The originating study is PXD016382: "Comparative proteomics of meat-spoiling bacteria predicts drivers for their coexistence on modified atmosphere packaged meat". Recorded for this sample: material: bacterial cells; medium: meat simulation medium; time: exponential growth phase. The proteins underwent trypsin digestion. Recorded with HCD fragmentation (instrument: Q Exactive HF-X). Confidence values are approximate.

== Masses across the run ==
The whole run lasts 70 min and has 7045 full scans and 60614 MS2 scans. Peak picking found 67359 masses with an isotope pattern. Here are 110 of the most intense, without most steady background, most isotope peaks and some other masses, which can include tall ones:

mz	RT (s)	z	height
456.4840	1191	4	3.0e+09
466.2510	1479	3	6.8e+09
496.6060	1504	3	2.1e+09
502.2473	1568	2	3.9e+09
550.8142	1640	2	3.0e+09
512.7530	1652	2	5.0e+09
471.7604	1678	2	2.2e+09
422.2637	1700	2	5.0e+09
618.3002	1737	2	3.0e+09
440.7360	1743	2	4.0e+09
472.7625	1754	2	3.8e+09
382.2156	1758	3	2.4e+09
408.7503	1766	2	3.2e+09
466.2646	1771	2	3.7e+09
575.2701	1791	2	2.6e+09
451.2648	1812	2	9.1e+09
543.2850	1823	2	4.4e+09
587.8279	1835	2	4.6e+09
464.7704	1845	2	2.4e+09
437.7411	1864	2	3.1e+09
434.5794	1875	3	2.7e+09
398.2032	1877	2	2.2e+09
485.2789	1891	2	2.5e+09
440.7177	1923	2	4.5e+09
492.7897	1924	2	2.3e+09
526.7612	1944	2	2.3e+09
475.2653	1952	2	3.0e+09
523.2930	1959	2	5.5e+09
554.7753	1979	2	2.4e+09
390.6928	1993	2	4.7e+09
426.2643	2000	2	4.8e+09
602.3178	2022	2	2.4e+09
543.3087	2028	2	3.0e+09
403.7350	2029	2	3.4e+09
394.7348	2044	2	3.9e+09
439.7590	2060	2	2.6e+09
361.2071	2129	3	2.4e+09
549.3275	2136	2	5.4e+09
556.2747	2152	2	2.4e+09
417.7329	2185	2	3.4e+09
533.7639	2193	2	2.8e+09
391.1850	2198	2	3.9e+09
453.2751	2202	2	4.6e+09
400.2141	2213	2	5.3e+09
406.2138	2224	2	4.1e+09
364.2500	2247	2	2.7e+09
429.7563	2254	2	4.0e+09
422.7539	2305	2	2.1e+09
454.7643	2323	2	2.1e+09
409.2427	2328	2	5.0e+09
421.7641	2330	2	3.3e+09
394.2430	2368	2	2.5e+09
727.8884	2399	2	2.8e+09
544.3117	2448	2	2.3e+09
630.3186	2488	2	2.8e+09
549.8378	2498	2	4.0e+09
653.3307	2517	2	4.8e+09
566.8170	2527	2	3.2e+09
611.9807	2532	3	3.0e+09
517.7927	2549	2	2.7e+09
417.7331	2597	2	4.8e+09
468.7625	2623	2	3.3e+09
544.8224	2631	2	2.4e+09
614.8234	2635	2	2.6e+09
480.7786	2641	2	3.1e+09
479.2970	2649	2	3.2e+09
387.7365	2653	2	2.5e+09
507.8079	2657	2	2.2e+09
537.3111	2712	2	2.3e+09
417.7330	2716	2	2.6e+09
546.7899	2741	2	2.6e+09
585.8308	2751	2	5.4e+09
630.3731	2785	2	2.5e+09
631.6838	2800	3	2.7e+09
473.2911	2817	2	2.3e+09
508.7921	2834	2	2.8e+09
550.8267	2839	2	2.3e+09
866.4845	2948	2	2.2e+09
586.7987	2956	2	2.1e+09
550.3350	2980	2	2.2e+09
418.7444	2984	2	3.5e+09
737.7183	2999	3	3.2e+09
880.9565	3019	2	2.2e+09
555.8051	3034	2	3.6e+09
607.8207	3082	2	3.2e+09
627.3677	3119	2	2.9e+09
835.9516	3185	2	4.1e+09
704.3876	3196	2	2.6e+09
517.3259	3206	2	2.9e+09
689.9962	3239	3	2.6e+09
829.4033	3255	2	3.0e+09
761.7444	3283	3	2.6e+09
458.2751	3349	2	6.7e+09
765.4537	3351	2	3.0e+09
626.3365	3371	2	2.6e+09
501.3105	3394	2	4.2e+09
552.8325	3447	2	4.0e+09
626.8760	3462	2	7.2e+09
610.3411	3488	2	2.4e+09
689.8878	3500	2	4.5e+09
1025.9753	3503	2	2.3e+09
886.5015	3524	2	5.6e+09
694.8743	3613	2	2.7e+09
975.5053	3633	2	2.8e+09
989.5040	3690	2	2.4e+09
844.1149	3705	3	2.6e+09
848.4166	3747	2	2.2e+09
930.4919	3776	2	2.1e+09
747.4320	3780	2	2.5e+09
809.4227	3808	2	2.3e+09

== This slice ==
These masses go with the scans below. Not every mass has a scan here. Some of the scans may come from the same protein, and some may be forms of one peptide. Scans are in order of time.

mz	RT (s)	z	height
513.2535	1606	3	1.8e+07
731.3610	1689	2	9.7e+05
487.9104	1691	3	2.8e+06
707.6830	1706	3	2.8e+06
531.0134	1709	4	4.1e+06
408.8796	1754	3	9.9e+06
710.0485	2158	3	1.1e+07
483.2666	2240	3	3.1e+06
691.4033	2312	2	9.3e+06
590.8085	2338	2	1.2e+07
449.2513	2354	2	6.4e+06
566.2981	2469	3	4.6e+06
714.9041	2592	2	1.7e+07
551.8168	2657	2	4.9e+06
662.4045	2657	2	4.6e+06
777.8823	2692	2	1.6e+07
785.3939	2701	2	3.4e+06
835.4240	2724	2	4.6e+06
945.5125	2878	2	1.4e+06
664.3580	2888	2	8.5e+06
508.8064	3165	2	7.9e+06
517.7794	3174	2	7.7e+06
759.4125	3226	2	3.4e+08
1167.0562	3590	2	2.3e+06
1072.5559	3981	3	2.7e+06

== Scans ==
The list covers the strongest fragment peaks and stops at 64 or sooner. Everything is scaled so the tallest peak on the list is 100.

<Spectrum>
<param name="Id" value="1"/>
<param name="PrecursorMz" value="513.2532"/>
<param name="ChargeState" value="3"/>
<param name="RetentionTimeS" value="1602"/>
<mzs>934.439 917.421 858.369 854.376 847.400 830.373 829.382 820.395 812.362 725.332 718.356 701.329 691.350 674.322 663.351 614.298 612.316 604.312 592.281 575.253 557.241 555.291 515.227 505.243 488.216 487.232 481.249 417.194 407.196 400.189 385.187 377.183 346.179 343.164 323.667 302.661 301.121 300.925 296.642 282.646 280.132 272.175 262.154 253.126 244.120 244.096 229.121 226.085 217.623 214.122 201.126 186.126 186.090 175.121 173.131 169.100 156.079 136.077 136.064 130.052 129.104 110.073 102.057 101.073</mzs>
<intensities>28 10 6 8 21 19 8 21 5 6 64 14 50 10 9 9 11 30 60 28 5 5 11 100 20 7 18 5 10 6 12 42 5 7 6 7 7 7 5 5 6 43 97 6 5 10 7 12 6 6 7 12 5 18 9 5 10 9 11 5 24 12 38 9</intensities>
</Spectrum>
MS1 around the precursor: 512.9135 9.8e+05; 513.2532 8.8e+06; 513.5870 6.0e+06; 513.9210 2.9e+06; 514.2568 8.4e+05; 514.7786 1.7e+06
What each peak is:
- 101.073: immonium Q
- 102.057: immonium E
- 136.077: immonium Y
- 175.121: y1+
- 186.090: GQ internal
- 186.126: NV-CO internal
- 201.126: VE-CO internal
- 214.122: NV internal
- 226.085: EN-H2O internal
- 229.121: VE internal
- 244.096: EN internal
- 244.120: y4-H2O++
- 253.126: y4++
- 262.154: y2+
- 296.642: b5++
- 301.121: DGQ internal
- 302.661: y5++
- 343.164: VEN internal
- 346.179: b6++
- 377.183: y3+
- 400.189: DGQV internal
- 407.196: b3+
- 487.232: y4-H2O+
- 488.216: y4-NH3+
- 505.243: y4+
- 575.253: b5-NH3+
- 592.281: b5+
- 604.312: y5+
- 663.351: a6+
- 674.322: b6-NH3+
- 691.350: b6+
- 701.329: y6-NH3+
- 718.356: y6+
- 820.395: b7+
- 830.373: y7-NH3+
- 847.400: y7+
- 934.439: b8+
Best candidate: KYDGQVENVQDSR [99%]
Protein: PASTA domain-containing protein (KIJ12_08555, A0A9Q3SZ38)

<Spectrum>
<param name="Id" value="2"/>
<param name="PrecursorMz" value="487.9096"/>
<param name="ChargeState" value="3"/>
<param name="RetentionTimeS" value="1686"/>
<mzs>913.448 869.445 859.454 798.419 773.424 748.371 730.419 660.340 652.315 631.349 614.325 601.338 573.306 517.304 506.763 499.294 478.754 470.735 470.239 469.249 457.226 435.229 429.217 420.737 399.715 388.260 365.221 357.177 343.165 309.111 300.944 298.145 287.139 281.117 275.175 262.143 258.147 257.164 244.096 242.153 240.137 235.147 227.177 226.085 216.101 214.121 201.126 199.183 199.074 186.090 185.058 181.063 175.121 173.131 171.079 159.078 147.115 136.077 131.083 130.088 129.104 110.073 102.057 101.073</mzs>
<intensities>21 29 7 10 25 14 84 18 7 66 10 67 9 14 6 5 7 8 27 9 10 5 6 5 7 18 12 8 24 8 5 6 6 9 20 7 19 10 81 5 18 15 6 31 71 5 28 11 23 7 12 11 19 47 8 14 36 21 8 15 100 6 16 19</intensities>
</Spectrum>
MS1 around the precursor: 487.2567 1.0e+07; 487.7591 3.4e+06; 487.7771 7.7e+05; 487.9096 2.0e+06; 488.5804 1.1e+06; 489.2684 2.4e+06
What each peak is:
- 101.073: immonium Q
- 110.073: immonium H
- 129.104: y1-H2O+
- 130.088: y1-NH3+
- 131.083: a2+
- 136.077: immonium Y
- 147.115: y1+
- 159.078: b2+
- 262.143: y2+
- 287.139: b3+
- 399.715: y8++
- 457.226: y9++
- 506.763: y10++
- 798.419: y8+
- 913.448: y9+
Best candidate: TGQYVDGSGHVVDK [85%]
Protein: PASTA domain-containing protein (KIJ12_08555, A0A9Q3SZ38)
Apparently also in the isolation window: NEVNELQK (2+, m/z 487.26): b2+ 244.096, y2+ 275.175, b3+ 343.165, y3+ 388.260, y4+ 517.304, y5+ 631.349, y6+ 730.419

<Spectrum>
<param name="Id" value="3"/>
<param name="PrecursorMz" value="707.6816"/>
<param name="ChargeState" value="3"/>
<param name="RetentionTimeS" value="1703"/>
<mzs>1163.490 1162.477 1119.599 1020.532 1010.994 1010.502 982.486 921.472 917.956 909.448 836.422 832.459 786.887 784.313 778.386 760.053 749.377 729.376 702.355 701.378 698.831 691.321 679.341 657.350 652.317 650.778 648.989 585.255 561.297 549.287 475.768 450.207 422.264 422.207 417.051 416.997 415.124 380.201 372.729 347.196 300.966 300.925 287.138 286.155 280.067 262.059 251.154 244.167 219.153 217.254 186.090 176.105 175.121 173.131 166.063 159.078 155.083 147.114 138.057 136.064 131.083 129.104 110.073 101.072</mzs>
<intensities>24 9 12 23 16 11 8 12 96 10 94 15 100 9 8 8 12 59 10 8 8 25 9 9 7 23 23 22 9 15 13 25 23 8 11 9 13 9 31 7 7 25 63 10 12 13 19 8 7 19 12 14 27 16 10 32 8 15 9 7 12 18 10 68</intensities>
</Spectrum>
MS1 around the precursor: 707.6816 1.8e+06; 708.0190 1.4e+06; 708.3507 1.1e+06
Against scan 2, the neutral mass is about 659.32 Da heavier. Recurring here: that scan's b2+, b3+ and y1+. Moved by the same mass, divided by the ion's charge: that scan's y2+ to 921.472 (y8+ here), y8++ to 729.376 (y14++ here), y9++ to 786.887 (y15++ here), y10++ to 836.422 (y16++ here).
What each peak is:
- 101.072: immonium Q
- 110.073: immonium H
- 129.104: y1-H2O+
- 131.083: a2+
- 147.114: y1+
- 159.078: b2+
- 186.090: GQ internal
- 287.138: b3+
- 347.196: y3+
- 422.207: a4+
- 450.207: b4+
- 549.287: y5+
- 657.350: y12++
- 729.376: y14++
- 786.887: y15++
- 836.422: y16++
- 909.448: y17-NH3++
- 917.956: y17++
- 921.472: y8+
- 1010.502: y19++
- 1020.532: y9+
- 1119.599: y10+
Best candidate: TGQYVDGSGHVVDKETTAEK [99%]
Protein: PASTA domain-containing protein (KIJ12_08555, A0A9Q3SZ38)

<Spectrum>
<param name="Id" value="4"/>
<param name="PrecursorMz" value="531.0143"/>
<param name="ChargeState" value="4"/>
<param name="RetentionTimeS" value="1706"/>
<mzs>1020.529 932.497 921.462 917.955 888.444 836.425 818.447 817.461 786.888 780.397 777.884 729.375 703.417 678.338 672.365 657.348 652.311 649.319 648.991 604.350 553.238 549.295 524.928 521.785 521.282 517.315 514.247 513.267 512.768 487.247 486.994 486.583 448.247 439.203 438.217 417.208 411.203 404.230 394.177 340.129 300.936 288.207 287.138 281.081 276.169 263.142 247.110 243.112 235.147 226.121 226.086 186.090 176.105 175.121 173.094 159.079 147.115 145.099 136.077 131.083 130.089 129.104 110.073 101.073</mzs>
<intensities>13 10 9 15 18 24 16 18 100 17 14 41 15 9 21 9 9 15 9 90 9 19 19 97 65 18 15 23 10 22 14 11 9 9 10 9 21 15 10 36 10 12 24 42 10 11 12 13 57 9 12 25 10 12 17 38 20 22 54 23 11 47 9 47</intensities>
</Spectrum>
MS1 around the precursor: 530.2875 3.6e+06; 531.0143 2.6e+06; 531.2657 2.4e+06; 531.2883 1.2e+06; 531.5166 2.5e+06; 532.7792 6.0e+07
The same neutral mass as scan 3, in a different charge state and at about the same time. Shared peaks include scan 3's y5+, y8+, y9+, y12++, y14++, y15++, y16++ and y17++.
What each peak is:
- 101.073: immonium Q
- 110.073: immonium H
- 129.104: y1-H2O+
- 130.089: y1-NH3+
- 131.083: a2+
- 136.077: immonium Y
- 147.115: y1+
- 159.079: b2+
- 287.138: b3+
- 448.247: y4+
- 486.583: y14+++
- 524.928: y15+++
- 549.295: y5+
- 657.348: y12++
- 678.338: y6+
- 729.375: y14++
- 777.884: y15-H2O++
- 786.888: y15++
- 836.425: y16++
- 917.955: y17++
- 921.462: y8+
- 1020.529: y9+
Best candidate: TGQYVDGSGHVVDKETTAEK [99%]
Protein: PASTA domain-containing protein (KIJ12_08555, A0A9Q3SZ38)
Apparently also in the isolation window: QNNVSLQTR (2+, m/z 530.29): y1+ 175.121, b2+ 243.112, y2+ 276.169, y3+ 404.230, y4+ 517.315, y5+ 604.350, y6+ 703.417, y7+ 817.461

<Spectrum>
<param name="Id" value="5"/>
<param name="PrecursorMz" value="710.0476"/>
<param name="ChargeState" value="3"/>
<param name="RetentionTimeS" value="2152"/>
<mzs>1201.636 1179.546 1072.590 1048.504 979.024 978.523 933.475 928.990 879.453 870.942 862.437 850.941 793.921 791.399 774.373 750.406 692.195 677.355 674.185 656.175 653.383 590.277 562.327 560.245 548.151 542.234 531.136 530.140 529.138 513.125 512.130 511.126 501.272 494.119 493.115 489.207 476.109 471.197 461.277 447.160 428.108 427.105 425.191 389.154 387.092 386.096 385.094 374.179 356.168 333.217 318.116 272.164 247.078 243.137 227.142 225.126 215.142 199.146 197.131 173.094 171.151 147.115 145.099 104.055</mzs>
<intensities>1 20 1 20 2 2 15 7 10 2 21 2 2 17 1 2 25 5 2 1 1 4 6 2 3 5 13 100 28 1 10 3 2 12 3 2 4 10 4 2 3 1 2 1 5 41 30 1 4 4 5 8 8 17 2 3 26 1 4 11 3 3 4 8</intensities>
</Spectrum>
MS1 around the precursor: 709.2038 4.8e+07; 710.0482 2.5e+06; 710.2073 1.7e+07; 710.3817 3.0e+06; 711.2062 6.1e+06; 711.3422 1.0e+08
What each peak is:
- 145.099: a2+
- 147.115: y1+
- 173.094: b2+
- 272.164: b3+
- 501.272: y4+
- 750.406: y13++
- 793.921: y14++
- 850.941: y15++
- 870.942: y16-NH3++
- 879.453: y16++
- 928.990: y17++
- 978.523: y18++
- 979.024: y18++ isotope
- 1072.590: y9+
- 1201.636: y10+
Best candidate: TAVVGNSGQIESQSLRPEQK [90%]
Protein: PASTA domain-containing protein (KIJ12_08555, A0A9Q3SZ38)

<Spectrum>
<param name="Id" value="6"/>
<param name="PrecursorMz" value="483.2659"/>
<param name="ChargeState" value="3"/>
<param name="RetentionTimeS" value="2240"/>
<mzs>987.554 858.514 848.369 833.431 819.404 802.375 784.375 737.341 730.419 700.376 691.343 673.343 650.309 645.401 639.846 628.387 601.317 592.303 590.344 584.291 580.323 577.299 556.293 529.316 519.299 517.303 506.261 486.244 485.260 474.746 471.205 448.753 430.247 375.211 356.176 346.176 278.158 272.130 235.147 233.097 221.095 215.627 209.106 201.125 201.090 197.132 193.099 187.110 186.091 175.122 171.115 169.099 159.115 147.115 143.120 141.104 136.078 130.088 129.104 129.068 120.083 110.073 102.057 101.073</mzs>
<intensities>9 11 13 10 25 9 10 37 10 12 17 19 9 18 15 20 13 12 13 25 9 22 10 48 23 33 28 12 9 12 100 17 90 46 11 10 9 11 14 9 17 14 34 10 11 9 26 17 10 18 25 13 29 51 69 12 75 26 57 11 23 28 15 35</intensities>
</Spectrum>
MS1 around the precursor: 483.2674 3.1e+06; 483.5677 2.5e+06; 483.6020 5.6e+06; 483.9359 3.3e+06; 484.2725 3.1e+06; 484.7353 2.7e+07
What each peak is:
- 101.073: immonium Q
- 120.083: immonium F
- 175.122: y1+
- 215.627: y4++
- 346.176: b6++
- 430.247: y4+
- 506.261: b4+
- 529.316: y5+
- 577.299: b5+
- 601.317: y11-H2O++
- 628.387: y6+
- 691.343: b6+
- 802.375: b7-NH3+
- 819.404: b7+
Best candidate: RAFMANQVVPASR at M+1 [99%]
Protein: PASTA domain-containing protein (KIJ12_08555, A0A9Q3SZ38)

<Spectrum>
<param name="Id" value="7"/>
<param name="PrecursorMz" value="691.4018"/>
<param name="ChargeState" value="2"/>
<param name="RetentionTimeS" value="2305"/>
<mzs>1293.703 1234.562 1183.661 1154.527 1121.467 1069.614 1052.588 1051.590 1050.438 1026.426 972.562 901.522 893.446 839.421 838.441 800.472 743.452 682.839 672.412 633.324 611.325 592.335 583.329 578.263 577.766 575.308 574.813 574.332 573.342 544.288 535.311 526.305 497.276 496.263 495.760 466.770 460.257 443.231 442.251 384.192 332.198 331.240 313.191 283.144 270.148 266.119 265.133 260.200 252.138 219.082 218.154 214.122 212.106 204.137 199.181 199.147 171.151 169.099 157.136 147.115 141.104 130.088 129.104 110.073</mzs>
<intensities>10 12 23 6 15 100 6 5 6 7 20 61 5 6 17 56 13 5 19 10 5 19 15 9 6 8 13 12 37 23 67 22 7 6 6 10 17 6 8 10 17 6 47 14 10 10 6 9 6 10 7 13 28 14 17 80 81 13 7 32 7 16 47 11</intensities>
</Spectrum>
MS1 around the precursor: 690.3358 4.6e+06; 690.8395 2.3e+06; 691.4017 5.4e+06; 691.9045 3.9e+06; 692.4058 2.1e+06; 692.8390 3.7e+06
What each peak is:
- 129.104: y1-H2O+
- 130.088: y1-NH3+
- 141.104: PA-CO internal
- 147.115: y1+
- 169.099: PA internal
- 171.151: a2+
- 199.147: b2+
- 204.137: y2+
- 212.106: NP internal
- 214.122: VN internal
- 252.138: PAT-H2O internal
- 270.148: PAT internal
- 283.144: NPA internal
- 313.191: b3+
- 332.198: y3+
- 384.192: NPAT internal
- 443.231: y4-NH3+
- 460.257: y4+
- 497.276: PATGAV internal
- 526.305: y11-H2O++
- 535.311: y11++
- 573.342: y5+
- 583.329: y12-H2O++
- 592.335: y12++
- 672.412: y6+
- 743.452: y7+
- 800.472: y8+
- 901.522: y9+
- 972.562: y10+
- 1052.588: y11-NH3+
- 1069.614: y11+
- 1183.661: y12+
Best candidate: VVNPATGAVLQQGK [99%]
Protein: PASTA domain-containing protein (KIJ12_08555, A0A9Q3SZ38)

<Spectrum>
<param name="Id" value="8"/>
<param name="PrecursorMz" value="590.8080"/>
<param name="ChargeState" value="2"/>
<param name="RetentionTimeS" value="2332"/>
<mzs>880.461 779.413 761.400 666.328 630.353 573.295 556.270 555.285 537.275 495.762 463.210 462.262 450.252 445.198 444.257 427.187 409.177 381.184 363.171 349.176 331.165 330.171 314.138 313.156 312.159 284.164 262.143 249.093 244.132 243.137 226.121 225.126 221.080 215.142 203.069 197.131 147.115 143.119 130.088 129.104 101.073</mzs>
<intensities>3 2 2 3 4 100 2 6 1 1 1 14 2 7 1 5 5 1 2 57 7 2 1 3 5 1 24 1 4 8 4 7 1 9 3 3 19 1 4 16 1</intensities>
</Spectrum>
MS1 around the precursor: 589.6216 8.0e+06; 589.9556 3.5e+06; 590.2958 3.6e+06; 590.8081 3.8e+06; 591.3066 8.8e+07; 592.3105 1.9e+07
What each peak is:
- 101.073: immonium Q
- 450.252: y4+
- 495.762: y9-H2O++
- 555.285: y10++
- 666.328: y6+
- 761.400: y7-H2O+
- 779.413: y7+
- 880.461: y8+
Best candidate: ATQTLTDAGFR [85%]
Protein: PASTA domain-containing protein (KIJ12_08555, A0A9Q3SZ38)

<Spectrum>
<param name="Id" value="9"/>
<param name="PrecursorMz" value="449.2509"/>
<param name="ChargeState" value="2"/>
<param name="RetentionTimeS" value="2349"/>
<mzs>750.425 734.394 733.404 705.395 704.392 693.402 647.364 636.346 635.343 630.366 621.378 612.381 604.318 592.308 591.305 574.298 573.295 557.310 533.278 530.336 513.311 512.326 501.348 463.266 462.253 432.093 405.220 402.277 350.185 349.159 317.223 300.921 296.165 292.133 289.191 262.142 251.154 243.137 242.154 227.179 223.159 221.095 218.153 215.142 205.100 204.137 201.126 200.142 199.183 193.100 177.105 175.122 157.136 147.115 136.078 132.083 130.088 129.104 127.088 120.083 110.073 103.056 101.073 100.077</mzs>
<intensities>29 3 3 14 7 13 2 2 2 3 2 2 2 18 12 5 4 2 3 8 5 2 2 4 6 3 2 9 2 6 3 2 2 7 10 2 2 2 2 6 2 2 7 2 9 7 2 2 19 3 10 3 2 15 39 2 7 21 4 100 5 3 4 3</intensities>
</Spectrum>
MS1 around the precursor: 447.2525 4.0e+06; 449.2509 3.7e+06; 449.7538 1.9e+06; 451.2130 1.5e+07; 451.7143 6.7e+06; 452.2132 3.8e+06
What each peak is:
- 101.073: immonium Q
- 120.083: immonium F
- 129.104: y1-H2O+
- 130.088: y1-NH3+
- 136.078: immonium Y
- 147.115: y1+
- 177.105: a2+
- 193.100: GY-CO internal
- 200.142: y2-H2O+
- 201.126: y2-NH3+
- 205.100: b2+
- 218.153: y2+
- 221.095: GY internal
- 242.154: QI internal
- 289.191: y3+
- 292.133: YQ internal
- 402.277: y4+
- 405.220: YQI internal
- 513.311: y5-NH3+
- 530.336: y5+
- 591.305: b5-H2O+
- 693.402: y6+
- 733.404: y7-NH3+
- 750.425: y7+
Best candidate: FGYQIAAK [99%]
Protein: PASTA domain-containing protein (KIJ12_08555, A0A9Q3SZ38)

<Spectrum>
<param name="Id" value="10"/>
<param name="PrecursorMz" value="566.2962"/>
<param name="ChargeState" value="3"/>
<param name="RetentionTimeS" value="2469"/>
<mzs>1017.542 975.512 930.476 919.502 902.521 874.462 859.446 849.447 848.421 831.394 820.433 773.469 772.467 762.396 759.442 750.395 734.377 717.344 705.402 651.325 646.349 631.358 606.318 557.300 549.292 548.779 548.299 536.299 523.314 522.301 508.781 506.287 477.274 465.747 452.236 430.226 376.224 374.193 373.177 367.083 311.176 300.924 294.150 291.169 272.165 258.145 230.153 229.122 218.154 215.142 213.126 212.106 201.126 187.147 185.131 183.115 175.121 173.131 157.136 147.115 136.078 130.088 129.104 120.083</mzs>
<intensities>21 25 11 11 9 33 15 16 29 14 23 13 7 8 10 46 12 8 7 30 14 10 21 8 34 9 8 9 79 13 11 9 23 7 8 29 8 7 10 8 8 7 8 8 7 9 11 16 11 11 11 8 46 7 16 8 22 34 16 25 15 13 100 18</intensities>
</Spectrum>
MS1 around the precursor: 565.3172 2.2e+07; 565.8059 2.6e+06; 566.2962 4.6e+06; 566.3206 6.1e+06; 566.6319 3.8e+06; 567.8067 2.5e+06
What each peak is:
- 129.104: y1-H2O+
- 130.088: y1-NH3+
- 136.078: immonium Y
- 147.115: y1+
- 201.126: y2-NH3+
- 212.106: b3++
- 218.154: y2+
- 376.224: y4+
- 477.274: y5+
- 536.299: b4+
- 606.318: y6+
- 651.325: b5+
- 717.344: y7-NH3+
- 734.377: y7+
- 750.395: b6+
- 831.394: y8-NH3+
- 848.421: y8+
Best candidate: KYMIDVVNQETGTAK [99%]
Protein: PASTA domain-containing protein (KIJ12_08555, A0A9Q3SZ38)

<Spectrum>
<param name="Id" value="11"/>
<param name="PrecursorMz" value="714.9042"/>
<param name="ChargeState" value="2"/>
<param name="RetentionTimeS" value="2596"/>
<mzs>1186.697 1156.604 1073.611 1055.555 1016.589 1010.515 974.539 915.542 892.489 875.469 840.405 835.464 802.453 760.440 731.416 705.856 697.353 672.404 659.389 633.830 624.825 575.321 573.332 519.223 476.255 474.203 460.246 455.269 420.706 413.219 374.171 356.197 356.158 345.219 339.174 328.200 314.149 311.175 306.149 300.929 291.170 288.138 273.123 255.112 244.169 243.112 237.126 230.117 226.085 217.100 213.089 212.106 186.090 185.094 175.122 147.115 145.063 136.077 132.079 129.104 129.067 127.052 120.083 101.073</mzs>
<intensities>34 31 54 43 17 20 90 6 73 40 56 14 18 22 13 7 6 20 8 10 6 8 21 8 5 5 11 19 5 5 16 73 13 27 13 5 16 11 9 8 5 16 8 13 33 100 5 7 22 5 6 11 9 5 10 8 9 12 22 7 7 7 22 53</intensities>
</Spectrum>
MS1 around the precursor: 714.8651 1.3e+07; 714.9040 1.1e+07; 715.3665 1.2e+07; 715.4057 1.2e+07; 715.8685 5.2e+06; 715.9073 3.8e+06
What each peak is:
- 101.073: immonium Q
- 175.122: y1+
- 226.085: b2-NH3+
- 243.112: b2+
- 328.200: a3+
- 339.174: b3-NH3+
- 356.197: b3+
- 455.269: b4+
- 659.389: y6+
- 760.440: y7+
- 875.469: y8+
- 974.539: y9+
- 1073.611: y10+
- 1186.697: y11+
Best candidate: NQLVVDTSQVAVR [99%]
Protein: PASTA domain-containing protein (KIJ12_08555, A0A9Q3SZ38)

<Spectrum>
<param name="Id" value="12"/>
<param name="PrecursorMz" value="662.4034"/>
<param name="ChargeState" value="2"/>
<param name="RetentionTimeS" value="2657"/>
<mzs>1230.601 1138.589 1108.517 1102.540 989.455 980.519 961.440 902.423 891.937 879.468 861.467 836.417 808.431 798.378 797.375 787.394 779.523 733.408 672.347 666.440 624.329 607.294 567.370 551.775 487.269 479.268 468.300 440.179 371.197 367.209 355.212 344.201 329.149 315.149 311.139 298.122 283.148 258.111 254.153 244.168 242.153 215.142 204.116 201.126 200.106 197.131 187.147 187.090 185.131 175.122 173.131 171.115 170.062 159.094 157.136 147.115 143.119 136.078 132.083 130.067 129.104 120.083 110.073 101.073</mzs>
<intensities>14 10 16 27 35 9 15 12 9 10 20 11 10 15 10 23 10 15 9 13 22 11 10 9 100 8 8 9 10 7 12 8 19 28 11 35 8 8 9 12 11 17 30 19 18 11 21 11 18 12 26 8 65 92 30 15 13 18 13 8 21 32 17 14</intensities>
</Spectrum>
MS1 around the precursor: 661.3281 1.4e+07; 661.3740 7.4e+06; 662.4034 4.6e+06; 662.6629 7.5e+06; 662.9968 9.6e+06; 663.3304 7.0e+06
What each peak is:
- 101.073: immonium Q
- 110.073: immonium H
- 129.104: y1-H2O+
- 147.115: y1+
- 173.131: a2+
- 201.126: b2+
- 355.212: y3+
- 468.300: y4+
- 567.370: y5+
- 666.440: y6+
- 779.523: y7+
Best candidate: SLTNQLVVLHAK at M+1 [90%]
Protein: PASTA domain-containing protein (KIJ12_08555, A0A9Q3SZ38)

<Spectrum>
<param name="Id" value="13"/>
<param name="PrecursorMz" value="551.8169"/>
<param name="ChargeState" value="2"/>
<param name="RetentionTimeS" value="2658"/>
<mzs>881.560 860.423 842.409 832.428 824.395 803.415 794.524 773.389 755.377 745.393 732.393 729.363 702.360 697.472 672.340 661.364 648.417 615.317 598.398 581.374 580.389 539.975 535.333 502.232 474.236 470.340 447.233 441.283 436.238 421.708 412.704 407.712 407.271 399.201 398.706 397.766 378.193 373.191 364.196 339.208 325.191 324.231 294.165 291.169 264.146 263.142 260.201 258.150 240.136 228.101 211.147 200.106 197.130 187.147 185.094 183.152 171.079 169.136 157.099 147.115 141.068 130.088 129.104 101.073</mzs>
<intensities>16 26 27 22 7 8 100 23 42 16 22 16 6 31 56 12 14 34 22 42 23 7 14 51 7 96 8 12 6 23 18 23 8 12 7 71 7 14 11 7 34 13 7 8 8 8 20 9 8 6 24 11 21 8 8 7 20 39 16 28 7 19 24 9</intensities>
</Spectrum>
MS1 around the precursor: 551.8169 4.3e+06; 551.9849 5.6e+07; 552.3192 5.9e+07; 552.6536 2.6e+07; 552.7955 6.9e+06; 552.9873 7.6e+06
What each peak is:
- 129.104: a2+
- 130.088: y1-NH3+
- 147.115: y1+
- 157.099: b2+
- 240.136: b3-H2O+
- 258.150: b3+
- 291.169: y3+
- 661.364: y7+
- 732.393: y8+
Best candidate: GVTLAAAIDSGK [90%]
Protein: PASTA domain-containing protein (KIJ12_08555, A0A9Q3SZ38)
Apparently also in the isolation window: TRDELGTSPVQPLIK (3+, m/z 551.99): y2+ 260.201, b3+ 373.191, y4+ 470.340, b4+ 502.232, y5+ 598.398, b5+ 615.317, b6+ 672.340, y6+ 697.472, b7+ 773.389, y7+ 794.524, b8+ 860.423, y8+ 881.560

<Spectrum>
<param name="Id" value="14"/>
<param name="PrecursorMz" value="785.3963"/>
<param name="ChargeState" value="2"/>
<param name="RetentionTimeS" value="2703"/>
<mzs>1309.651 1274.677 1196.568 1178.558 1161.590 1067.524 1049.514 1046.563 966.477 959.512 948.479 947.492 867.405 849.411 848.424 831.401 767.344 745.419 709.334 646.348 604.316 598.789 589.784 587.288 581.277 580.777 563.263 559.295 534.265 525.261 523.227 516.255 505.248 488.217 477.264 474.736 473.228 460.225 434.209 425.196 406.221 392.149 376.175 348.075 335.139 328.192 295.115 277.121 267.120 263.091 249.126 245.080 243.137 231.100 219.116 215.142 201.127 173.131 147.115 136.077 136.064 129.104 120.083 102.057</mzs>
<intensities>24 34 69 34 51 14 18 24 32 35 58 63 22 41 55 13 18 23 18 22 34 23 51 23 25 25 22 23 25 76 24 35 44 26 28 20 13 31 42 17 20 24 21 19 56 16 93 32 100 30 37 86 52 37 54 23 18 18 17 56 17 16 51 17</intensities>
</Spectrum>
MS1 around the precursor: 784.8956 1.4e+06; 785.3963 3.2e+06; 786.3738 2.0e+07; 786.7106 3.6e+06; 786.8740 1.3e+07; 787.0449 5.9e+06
What each peak is:
- 102.057: immonium E
- 129.104: y1-H2O+
- 136.077: immonium Y
- 147.115: y1+
- 201.127: y2-NH3+
- 267.120: a2+
- 295.115: b2+
- 328.192: IDV internal
- 523.227: b4+
- 831.401: y8-NH3+
- 848.424: y8+
- 947.492: y9+
- 1046.563: y10+
- 1161.590: y11+
- 1274.677: y12+
Best candidate: YMIDVVNQETGTAK at M+1 [99%]
Protein: PASTA domain-containing protein (KIJ12_08555, A0A9Q3SZ38)

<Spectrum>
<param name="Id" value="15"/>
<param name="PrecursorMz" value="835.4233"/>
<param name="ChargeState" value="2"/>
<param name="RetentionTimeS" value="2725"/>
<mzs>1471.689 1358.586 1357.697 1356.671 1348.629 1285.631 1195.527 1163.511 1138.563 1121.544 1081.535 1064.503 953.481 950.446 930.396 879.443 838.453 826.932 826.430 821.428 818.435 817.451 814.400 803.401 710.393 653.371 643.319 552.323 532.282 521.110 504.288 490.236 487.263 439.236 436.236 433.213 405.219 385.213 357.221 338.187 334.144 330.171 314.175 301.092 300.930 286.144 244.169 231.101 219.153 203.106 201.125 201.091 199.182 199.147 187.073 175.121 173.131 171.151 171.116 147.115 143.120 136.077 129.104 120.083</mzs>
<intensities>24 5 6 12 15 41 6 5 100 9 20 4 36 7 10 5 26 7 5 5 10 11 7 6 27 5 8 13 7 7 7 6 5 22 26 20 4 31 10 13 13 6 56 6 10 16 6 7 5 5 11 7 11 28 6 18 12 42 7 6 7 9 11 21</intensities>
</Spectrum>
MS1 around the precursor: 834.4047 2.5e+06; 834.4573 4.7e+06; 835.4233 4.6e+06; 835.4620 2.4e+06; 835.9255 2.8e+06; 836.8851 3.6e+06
What each peak is:
- 120.083: immonium F
- 136.077: immonium Y
- 171.151: a2+
- 175.121: y1+
- 187.073: DA internal
- 199.147: b2+
- 286.144: VDA internal
- 314.175: b3+
- 334.144: DAF internal
- 338.187: y2+
- 357.221: a4+
- 385.213: b4+
- 433.213: VDAF internal
- 439.236: y3+
- 504.288: a5+
- 532.282: b5+
- 552.323: y4+
- 643.319: y11++
- 653.371: y5+
- 710.393: y6+
- 821.428: y7-NH3+
- 838.453: y7+
- 953.481: y8+
- 1081.535: y9+
- 1121.544: y10-NH3+
- 1138.563: y10+
- 1285.631: y11+
- 1356.671: y12+
- 1471.689: y13+
Best candidate: VVDAFGQDQGTLTYR [99%]
Protein: PASTA domain-containing protein (KIJ12_08555, A0A9Q3SZ38)

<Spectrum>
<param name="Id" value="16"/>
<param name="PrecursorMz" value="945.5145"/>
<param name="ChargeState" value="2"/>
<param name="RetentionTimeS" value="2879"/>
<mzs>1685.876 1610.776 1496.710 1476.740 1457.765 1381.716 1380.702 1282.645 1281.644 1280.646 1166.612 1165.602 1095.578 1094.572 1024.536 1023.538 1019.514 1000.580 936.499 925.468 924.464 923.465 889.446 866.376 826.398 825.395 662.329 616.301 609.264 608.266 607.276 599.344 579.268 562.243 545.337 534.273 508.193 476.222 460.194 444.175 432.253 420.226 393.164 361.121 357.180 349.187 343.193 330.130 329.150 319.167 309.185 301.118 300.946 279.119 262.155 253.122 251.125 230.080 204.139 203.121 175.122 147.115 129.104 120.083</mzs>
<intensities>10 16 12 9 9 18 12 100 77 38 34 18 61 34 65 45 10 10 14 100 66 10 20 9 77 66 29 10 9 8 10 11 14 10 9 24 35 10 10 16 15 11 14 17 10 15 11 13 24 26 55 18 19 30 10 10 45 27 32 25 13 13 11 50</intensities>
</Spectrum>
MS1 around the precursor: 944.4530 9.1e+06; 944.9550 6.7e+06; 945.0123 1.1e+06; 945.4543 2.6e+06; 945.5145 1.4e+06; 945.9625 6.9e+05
What each peak is:
- 129.104: y1-H2O+
- 147.115: y1+
- 204.139: y2+
- 319.167: y3+
- 343.193: b2+
- 432.253: y4+
- 545.337: y5+
- 616.301: b11++
- 889.446: b7+
- 936.499: p-NH3++
- 1000.580: y10+
- 1457.765: b13+
- 1685.876: b15+
Best candidate: WRPNATYPSGTLLIDGK at M+1 [90%]
Protein: PASTA domain-containing protein (KIJ12_08555, A0A9Q3SZ38)

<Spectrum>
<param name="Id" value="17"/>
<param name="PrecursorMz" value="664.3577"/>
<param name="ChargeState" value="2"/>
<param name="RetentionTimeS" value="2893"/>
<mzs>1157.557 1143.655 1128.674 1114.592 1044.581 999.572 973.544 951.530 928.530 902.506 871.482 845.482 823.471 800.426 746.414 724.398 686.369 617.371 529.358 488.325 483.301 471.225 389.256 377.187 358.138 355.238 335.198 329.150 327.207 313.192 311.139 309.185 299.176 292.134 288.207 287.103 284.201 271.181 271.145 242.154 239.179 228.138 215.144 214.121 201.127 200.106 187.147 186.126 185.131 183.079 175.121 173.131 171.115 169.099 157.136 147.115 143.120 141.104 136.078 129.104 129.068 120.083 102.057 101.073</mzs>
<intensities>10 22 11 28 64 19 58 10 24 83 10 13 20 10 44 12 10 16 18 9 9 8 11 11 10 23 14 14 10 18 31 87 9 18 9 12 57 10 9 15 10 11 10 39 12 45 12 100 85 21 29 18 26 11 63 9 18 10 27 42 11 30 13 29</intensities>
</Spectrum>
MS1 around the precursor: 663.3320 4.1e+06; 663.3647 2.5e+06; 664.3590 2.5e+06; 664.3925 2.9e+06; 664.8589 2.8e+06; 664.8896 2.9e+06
What each peak is:
- 101.073: immonium Q
- 102.057: immonium E
- 120.083: immonium F
- 129.104: y1-H2O+
- 136.078: immonium Y
- 147.115: y1+
- 186.126: a2+
- 214.121: b2+
- 335.198: y3+
- 377.187: b3+
- 724.398: y6+
- 823.471: y7+
- 951.530: y8+
- 1114.592: y9+
Best candidate: NVYQVEFISTK [99%]
Protein: PASTA domain-containing protein (KIJ12_08555, A0A9Q3SZ38)

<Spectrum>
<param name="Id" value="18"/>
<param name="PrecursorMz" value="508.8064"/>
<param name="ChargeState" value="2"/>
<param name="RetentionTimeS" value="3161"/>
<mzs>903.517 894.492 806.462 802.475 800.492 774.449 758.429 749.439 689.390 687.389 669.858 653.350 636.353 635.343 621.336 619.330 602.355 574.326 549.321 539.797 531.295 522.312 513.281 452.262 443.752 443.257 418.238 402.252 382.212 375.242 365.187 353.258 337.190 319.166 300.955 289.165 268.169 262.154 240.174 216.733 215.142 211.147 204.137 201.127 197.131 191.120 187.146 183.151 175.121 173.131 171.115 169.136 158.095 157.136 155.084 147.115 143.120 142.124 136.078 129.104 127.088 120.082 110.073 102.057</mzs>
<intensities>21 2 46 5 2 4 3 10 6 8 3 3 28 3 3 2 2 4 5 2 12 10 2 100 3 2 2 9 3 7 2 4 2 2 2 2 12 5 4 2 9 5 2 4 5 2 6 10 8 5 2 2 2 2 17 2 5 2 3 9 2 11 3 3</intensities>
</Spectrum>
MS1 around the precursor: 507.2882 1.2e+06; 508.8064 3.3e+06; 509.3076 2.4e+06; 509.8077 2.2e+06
What each peak is:
- 120.082: immonium F
- 127.088: PG-CO internal
- 143.120: GI-CO internal
- 155.084: PG internal
- 158.095: y1-NH3+
- 171.115: GI internal
- 173.131: IS-CO internal
- 175.121: y1+
- 183.151: a2+
- 201.127: IS internal
- 211.147: b2+
- 240.174: a3+
- 262.154: y2+
- 268.169: b3+
- 375.242: y3+
- 382.212: PGIN internal
- 443.257: y8-H2O++
- 443.752: y8-NH3++
- 452.262: y8++
- 522.312: y4+
- 619.330: y5-NH3+
- 636.353: y5+
- 749.439: y6+
- 806.462: y7+
- 903.517: y8+
Best candidate: LPGINFISR [99%]
Protein: PASTA domain-containing protein (KIJ12_08555, A0A9Q3SZ38)

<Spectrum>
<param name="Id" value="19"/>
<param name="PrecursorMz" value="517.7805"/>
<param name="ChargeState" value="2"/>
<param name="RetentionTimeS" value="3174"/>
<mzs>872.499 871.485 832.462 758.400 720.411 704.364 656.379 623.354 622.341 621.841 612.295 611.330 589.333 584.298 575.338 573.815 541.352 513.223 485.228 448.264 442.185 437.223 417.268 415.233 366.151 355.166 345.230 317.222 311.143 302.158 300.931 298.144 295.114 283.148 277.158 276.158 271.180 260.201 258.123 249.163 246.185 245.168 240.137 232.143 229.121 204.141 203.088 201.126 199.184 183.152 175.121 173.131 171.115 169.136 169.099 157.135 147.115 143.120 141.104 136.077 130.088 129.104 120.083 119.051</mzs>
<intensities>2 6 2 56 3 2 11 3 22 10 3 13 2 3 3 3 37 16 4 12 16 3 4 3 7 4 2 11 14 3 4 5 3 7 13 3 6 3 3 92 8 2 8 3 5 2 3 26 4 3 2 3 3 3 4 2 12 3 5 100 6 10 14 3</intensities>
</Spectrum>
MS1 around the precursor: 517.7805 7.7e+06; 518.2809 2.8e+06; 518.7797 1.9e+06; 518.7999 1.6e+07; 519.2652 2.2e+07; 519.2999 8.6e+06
What each peak is:
- 120.083: immonium F
- 129.104: y1-H2O+
- 130.088: y1-NH3+
- 136.077: immonium Y
- 143.120: AV-CO internal
- 147.115: y1+
- 171.115: AV internal
- 203.088: MA internal
- 246.185: y2+
- 249.163: a2+
- 277.158: b2+
- 283.148: FY-CO internal
- 295.114: YM internal
- 302.158: MAV internal
- 311.143: FY internal
- 317.222: y3+
- 366.151: YMA internal
- 442.185: FYM internal
- 448.264: y4+
- 513.223: FYMA internal
- 611.330: y5+
- 758.400: y6+
- 871.485: y7+
Best candidate: YIFYMAVK [99%]
Protein: PASTA domain-containing protein (KIJ12_08555, A0A9Q3SZ38)

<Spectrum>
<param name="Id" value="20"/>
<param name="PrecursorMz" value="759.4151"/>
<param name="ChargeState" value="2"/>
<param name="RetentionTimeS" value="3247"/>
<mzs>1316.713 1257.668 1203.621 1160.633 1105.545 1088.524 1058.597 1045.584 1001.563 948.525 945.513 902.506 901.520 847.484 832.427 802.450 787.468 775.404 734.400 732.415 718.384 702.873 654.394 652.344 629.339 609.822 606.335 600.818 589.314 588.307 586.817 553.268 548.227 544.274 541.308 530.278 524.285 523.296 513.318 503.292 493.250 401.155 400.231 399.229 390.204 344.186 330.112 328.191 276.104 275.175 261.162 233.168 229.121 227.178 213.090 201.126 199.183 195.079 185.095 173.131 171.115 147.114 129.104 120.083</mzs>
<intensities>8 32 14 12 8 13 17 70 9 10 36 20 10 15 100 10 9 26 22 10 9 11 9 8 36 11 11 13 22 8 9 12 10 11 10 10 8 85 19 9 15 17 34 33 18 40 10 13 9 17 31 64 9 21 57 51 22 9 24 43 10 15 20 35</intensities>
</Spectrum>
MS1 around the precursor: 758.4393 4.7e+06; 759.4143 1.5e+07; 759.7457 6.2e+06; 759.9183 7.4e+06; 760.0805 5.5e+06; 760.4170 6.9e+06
What each peak is:
- 120.083: immonium F
- 129.104: y1-H2O+
- 147.114: y1+
- 233.168: a2+
- 261.162: b2+
- 493.250: y4+
- 523.296: y9++
- 589.314: y5-NH3+
- 606.335: y5+
- 629.339: y11++
- 654.394: PTIQIT internal
- 702.873: y12++
- 734.400: y6+
- 847.484: y7+
- 948.525: y8+
- 1045.584: y9+
- 1257.668: b11+
Best candidate: IFPDPTIQITMNK [99%]
Protein: PASTA domain-containing protein (KIJ12_08555, A0A9Q3SZ38)

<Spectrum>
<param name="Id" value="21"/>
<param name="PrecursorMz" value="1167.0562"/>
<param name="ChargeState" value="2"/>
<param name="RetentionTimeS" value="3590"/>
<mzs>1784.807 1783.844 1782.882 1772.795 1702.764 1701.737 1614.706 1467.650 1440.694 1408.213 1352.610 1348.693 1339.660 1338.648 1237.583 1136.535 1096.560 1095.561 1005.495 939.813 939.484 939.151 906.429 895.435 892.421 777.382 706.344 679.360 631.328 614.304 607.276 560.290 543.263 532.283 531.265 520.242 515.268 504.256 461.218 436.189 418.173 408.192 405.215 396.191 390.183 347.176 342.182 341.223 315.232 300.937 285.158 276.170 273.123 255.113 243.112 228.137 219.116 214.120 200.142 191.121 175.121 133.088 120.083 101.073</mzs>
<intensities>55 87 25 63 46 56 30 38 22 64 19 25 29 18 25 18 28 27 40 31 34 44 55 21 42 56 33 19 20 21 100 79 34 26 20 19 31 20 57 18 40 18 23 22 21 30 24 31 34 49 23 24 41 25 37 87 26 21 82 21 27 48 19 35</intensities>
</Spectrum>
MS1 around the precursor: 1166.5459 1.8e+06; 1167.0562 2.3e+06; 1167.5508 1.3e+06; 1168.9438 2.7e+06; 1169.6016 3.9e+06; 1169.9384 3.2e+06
What each peak is:
- 101.073: immonium Q
- 120.083: immonium F
- 175.121: y1+
- 255.113: b3-H2O+
- 273.123: b3+
- 408.192: a4+
- 418.173: b4-H2O+
- 436.189: b4+
- 531.265: b5-H2O+
- 679.360: y6+
- 895.435: y8+
- 1095.561: y10+
- 1096.560: y10+ isotope
- 1338.648: y12+
- 1339.660: y12+ isotope
Best candidate: GNTYLPDMTGWSLTDAQSFAR at M+2 [90%]
Protein: PASTA domain-containing protein (KIJ12_08555, A0A9Q3SZ38)

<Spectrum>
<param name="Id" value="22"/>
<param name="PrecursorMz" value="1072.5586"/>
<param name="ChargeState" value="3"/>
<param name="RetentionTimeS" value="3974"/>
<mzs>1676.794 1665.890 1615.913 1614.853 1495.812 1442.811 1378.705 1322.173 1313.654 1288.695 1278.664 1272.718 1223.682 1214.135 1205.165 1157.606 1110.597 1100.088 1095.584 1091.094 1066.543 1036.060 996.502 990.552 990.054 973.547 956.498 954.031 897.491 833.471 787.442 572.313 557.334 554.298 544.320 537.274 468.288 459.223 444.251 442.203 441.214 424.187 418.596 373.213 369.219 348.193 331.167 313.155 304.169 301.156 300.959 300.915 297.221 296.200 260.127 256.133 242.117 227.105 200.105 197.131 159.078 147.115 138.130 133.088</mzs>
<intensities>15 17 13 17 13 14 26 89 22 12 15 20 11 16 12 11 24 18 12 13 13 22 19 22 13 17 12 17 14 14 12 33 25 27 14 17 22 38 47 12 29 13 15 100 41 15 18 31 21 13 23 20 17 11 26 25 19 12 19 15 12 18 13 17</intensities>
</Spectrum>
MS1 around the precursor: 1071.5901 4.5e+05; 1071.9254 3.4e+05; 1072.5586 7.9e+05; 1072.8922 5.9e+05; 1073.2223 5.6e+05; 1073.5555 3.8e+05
What each peak is:
- 147.115: y1+
- 159.078: b2+
- 200.105: AQ internal
- 227.105: PE internal
- 242.117: b3-H2O+
- 260.127: b3+
- 301.156: TAQ internal
- 313.155: b4-H2O+
- 331.167: b4+
- 373.213: y3+
- 441.214: b5-H2O+
- 442.203: b5-NH3+
- 444.251: y4+
- 459.223: b5+
- 554.298: b6-H2O+
- 557.334: y5+
- 572.313: b6+
- 787.442: y7+
- 833.471: y16++
- 897.491: y17++
- 954.031: y18++
- 973.547: y9+
- 1066.543: p-NH3+++
- 1091.094: y20-NH3++
- 1110.597: y10+
- 1214.135: y22++
- 1223.682: y11+
- 1278.664: y23++
- 1313.654: y24-NH3++
- 1322.173: y24++
- 1378.705: y25++
- 1495.812: y14+
- 1665.890: y16+
Best candidate: TGTAQISENN(deam)QYLQGLSNAIHSVMVLAPEK at M+1 [30%]; else TGTAQISEN(deam)NQYLQGLSNAIHSVMVLAPEK at M+1 [25%]; else TGTAQISENNQ(deam)YLQGLSNAIHSVMVLAPEK at M+1 [25%]
Protein: PASTA domain-containing protein (KIJ12_08555, A0A9Q3SZ38)

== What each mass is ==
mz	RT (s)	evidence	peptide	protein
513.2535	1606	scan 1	KYDGQVENVQDSR	PASTA domain-containing protein (A0A9Q3SZ38)
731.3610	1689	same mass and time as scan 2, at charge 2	TGQYVDGSGHVVDK	PASTA domain-containing protein (A0A9Q3SZ38)
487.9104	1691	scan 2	TGQYVDGSGHVVDK	PASTA domain-containing protein (A0A9Q3SZ38)
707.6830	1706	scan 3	TGQYVDGSGHVVDKETTAEK	PASTA domain-containing protein (A0A9Q3SZ38)
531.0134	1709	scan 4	TGQYVDGSGHVVDKETTAEK	PASTA domain-containing protein (A0A9Q3SZ38)
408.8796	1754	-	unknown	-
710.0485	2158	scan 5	TAVVGNSGQIESQSLRPEQK	PASTA domain-containing protein (A0A9Q3SZ38)
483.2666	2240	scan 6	RAFMANQVVPASR at M+1	PASTA domain-containing protein (A0A9Q3SZ38)
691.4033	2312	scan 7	VVNPATGAVLQQGK	PASTA domain-containing protein (A0A9Q3SZ38)
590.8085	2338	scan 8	ATQTLTDAGFR	PASTA domain-containing protein (A0A9Q3SZ38)
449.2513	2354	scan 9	FGYQIAAK	PASTA domain-containing protein (A0A9Q3SZ38)
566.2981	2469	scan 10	KYMIDVVNQETGTAK	PASTA domain-containing protein (A0A9Q3SZ38)
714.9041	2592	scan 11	NQLVVDTSQVAVR	PASTA domain-containing protein (A0A9Q3SZ38)
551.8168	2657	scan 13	GVTLAAAIDSGK	PASTA domain-containing protein (A0A9Q3SZ38)
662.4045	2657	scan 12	SLTNQLVVLHAK at M+1	PASTA domain-containing protein (A0A9Q3SZ38)
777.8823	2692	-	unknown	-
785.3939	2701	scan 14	YMIDVVNQETGTAK at M+1	PASTA domain-containing protein (A0A9Q3SZ38)
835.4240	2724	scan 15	VVDAFGQDQGTLTYR	PASTA domain-containing protein (A0A9Q3SZ38)
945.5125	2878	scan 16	WRPNATYPSGTLLIDGK at M+1	PASTA domain-containing protein (A0A9Q3SZ38)
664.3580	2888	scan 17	NVYQVEFISTK	PASTA domain-containing protein (A0A9Q3SZ38)
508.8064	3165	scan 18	LPGINFISR	PASTA domain-containing protein (A0A9Q3SZ38)
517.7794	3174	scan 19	YIFYMAVK	PASTA domain-containing protein (A0A9Q3SZ38)
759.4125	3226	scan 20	IFPDPTIQITMNK	PASTA domain-containing protein (A0A9Q3SZ38)
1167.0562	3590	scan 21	GNTYLPDMTGWSLTDAQSFAR at M+2	PASTA domain-containing protein (A0A9Q3SZ38)
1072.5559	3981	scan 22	TGTAQISENN(deam)QYLQGLSNAIHSVMVLAPEK at M+1 (uncertain)	PASTA domain-containing protein (A0A9Q3SZ38)

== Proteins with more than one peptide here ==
- Scans 1, 2, 3, 4, 5, 6, 7, 8, 9, 10, 11, 12, 13, 14, 15, 16, 17, 18, 19, 20, 21 and 22: 21 peptides of PASTA domain-containing protein (KIJ12_08555, A0A9Q3SZ38). These scans cover residues 58-70, 106-125, 144-154, 174-182, 235-247, 333-361, 363-377, 471-484, 502-516, 523-560, 564-571, 575-587, 624-687 and 709-721 of its 726 residues.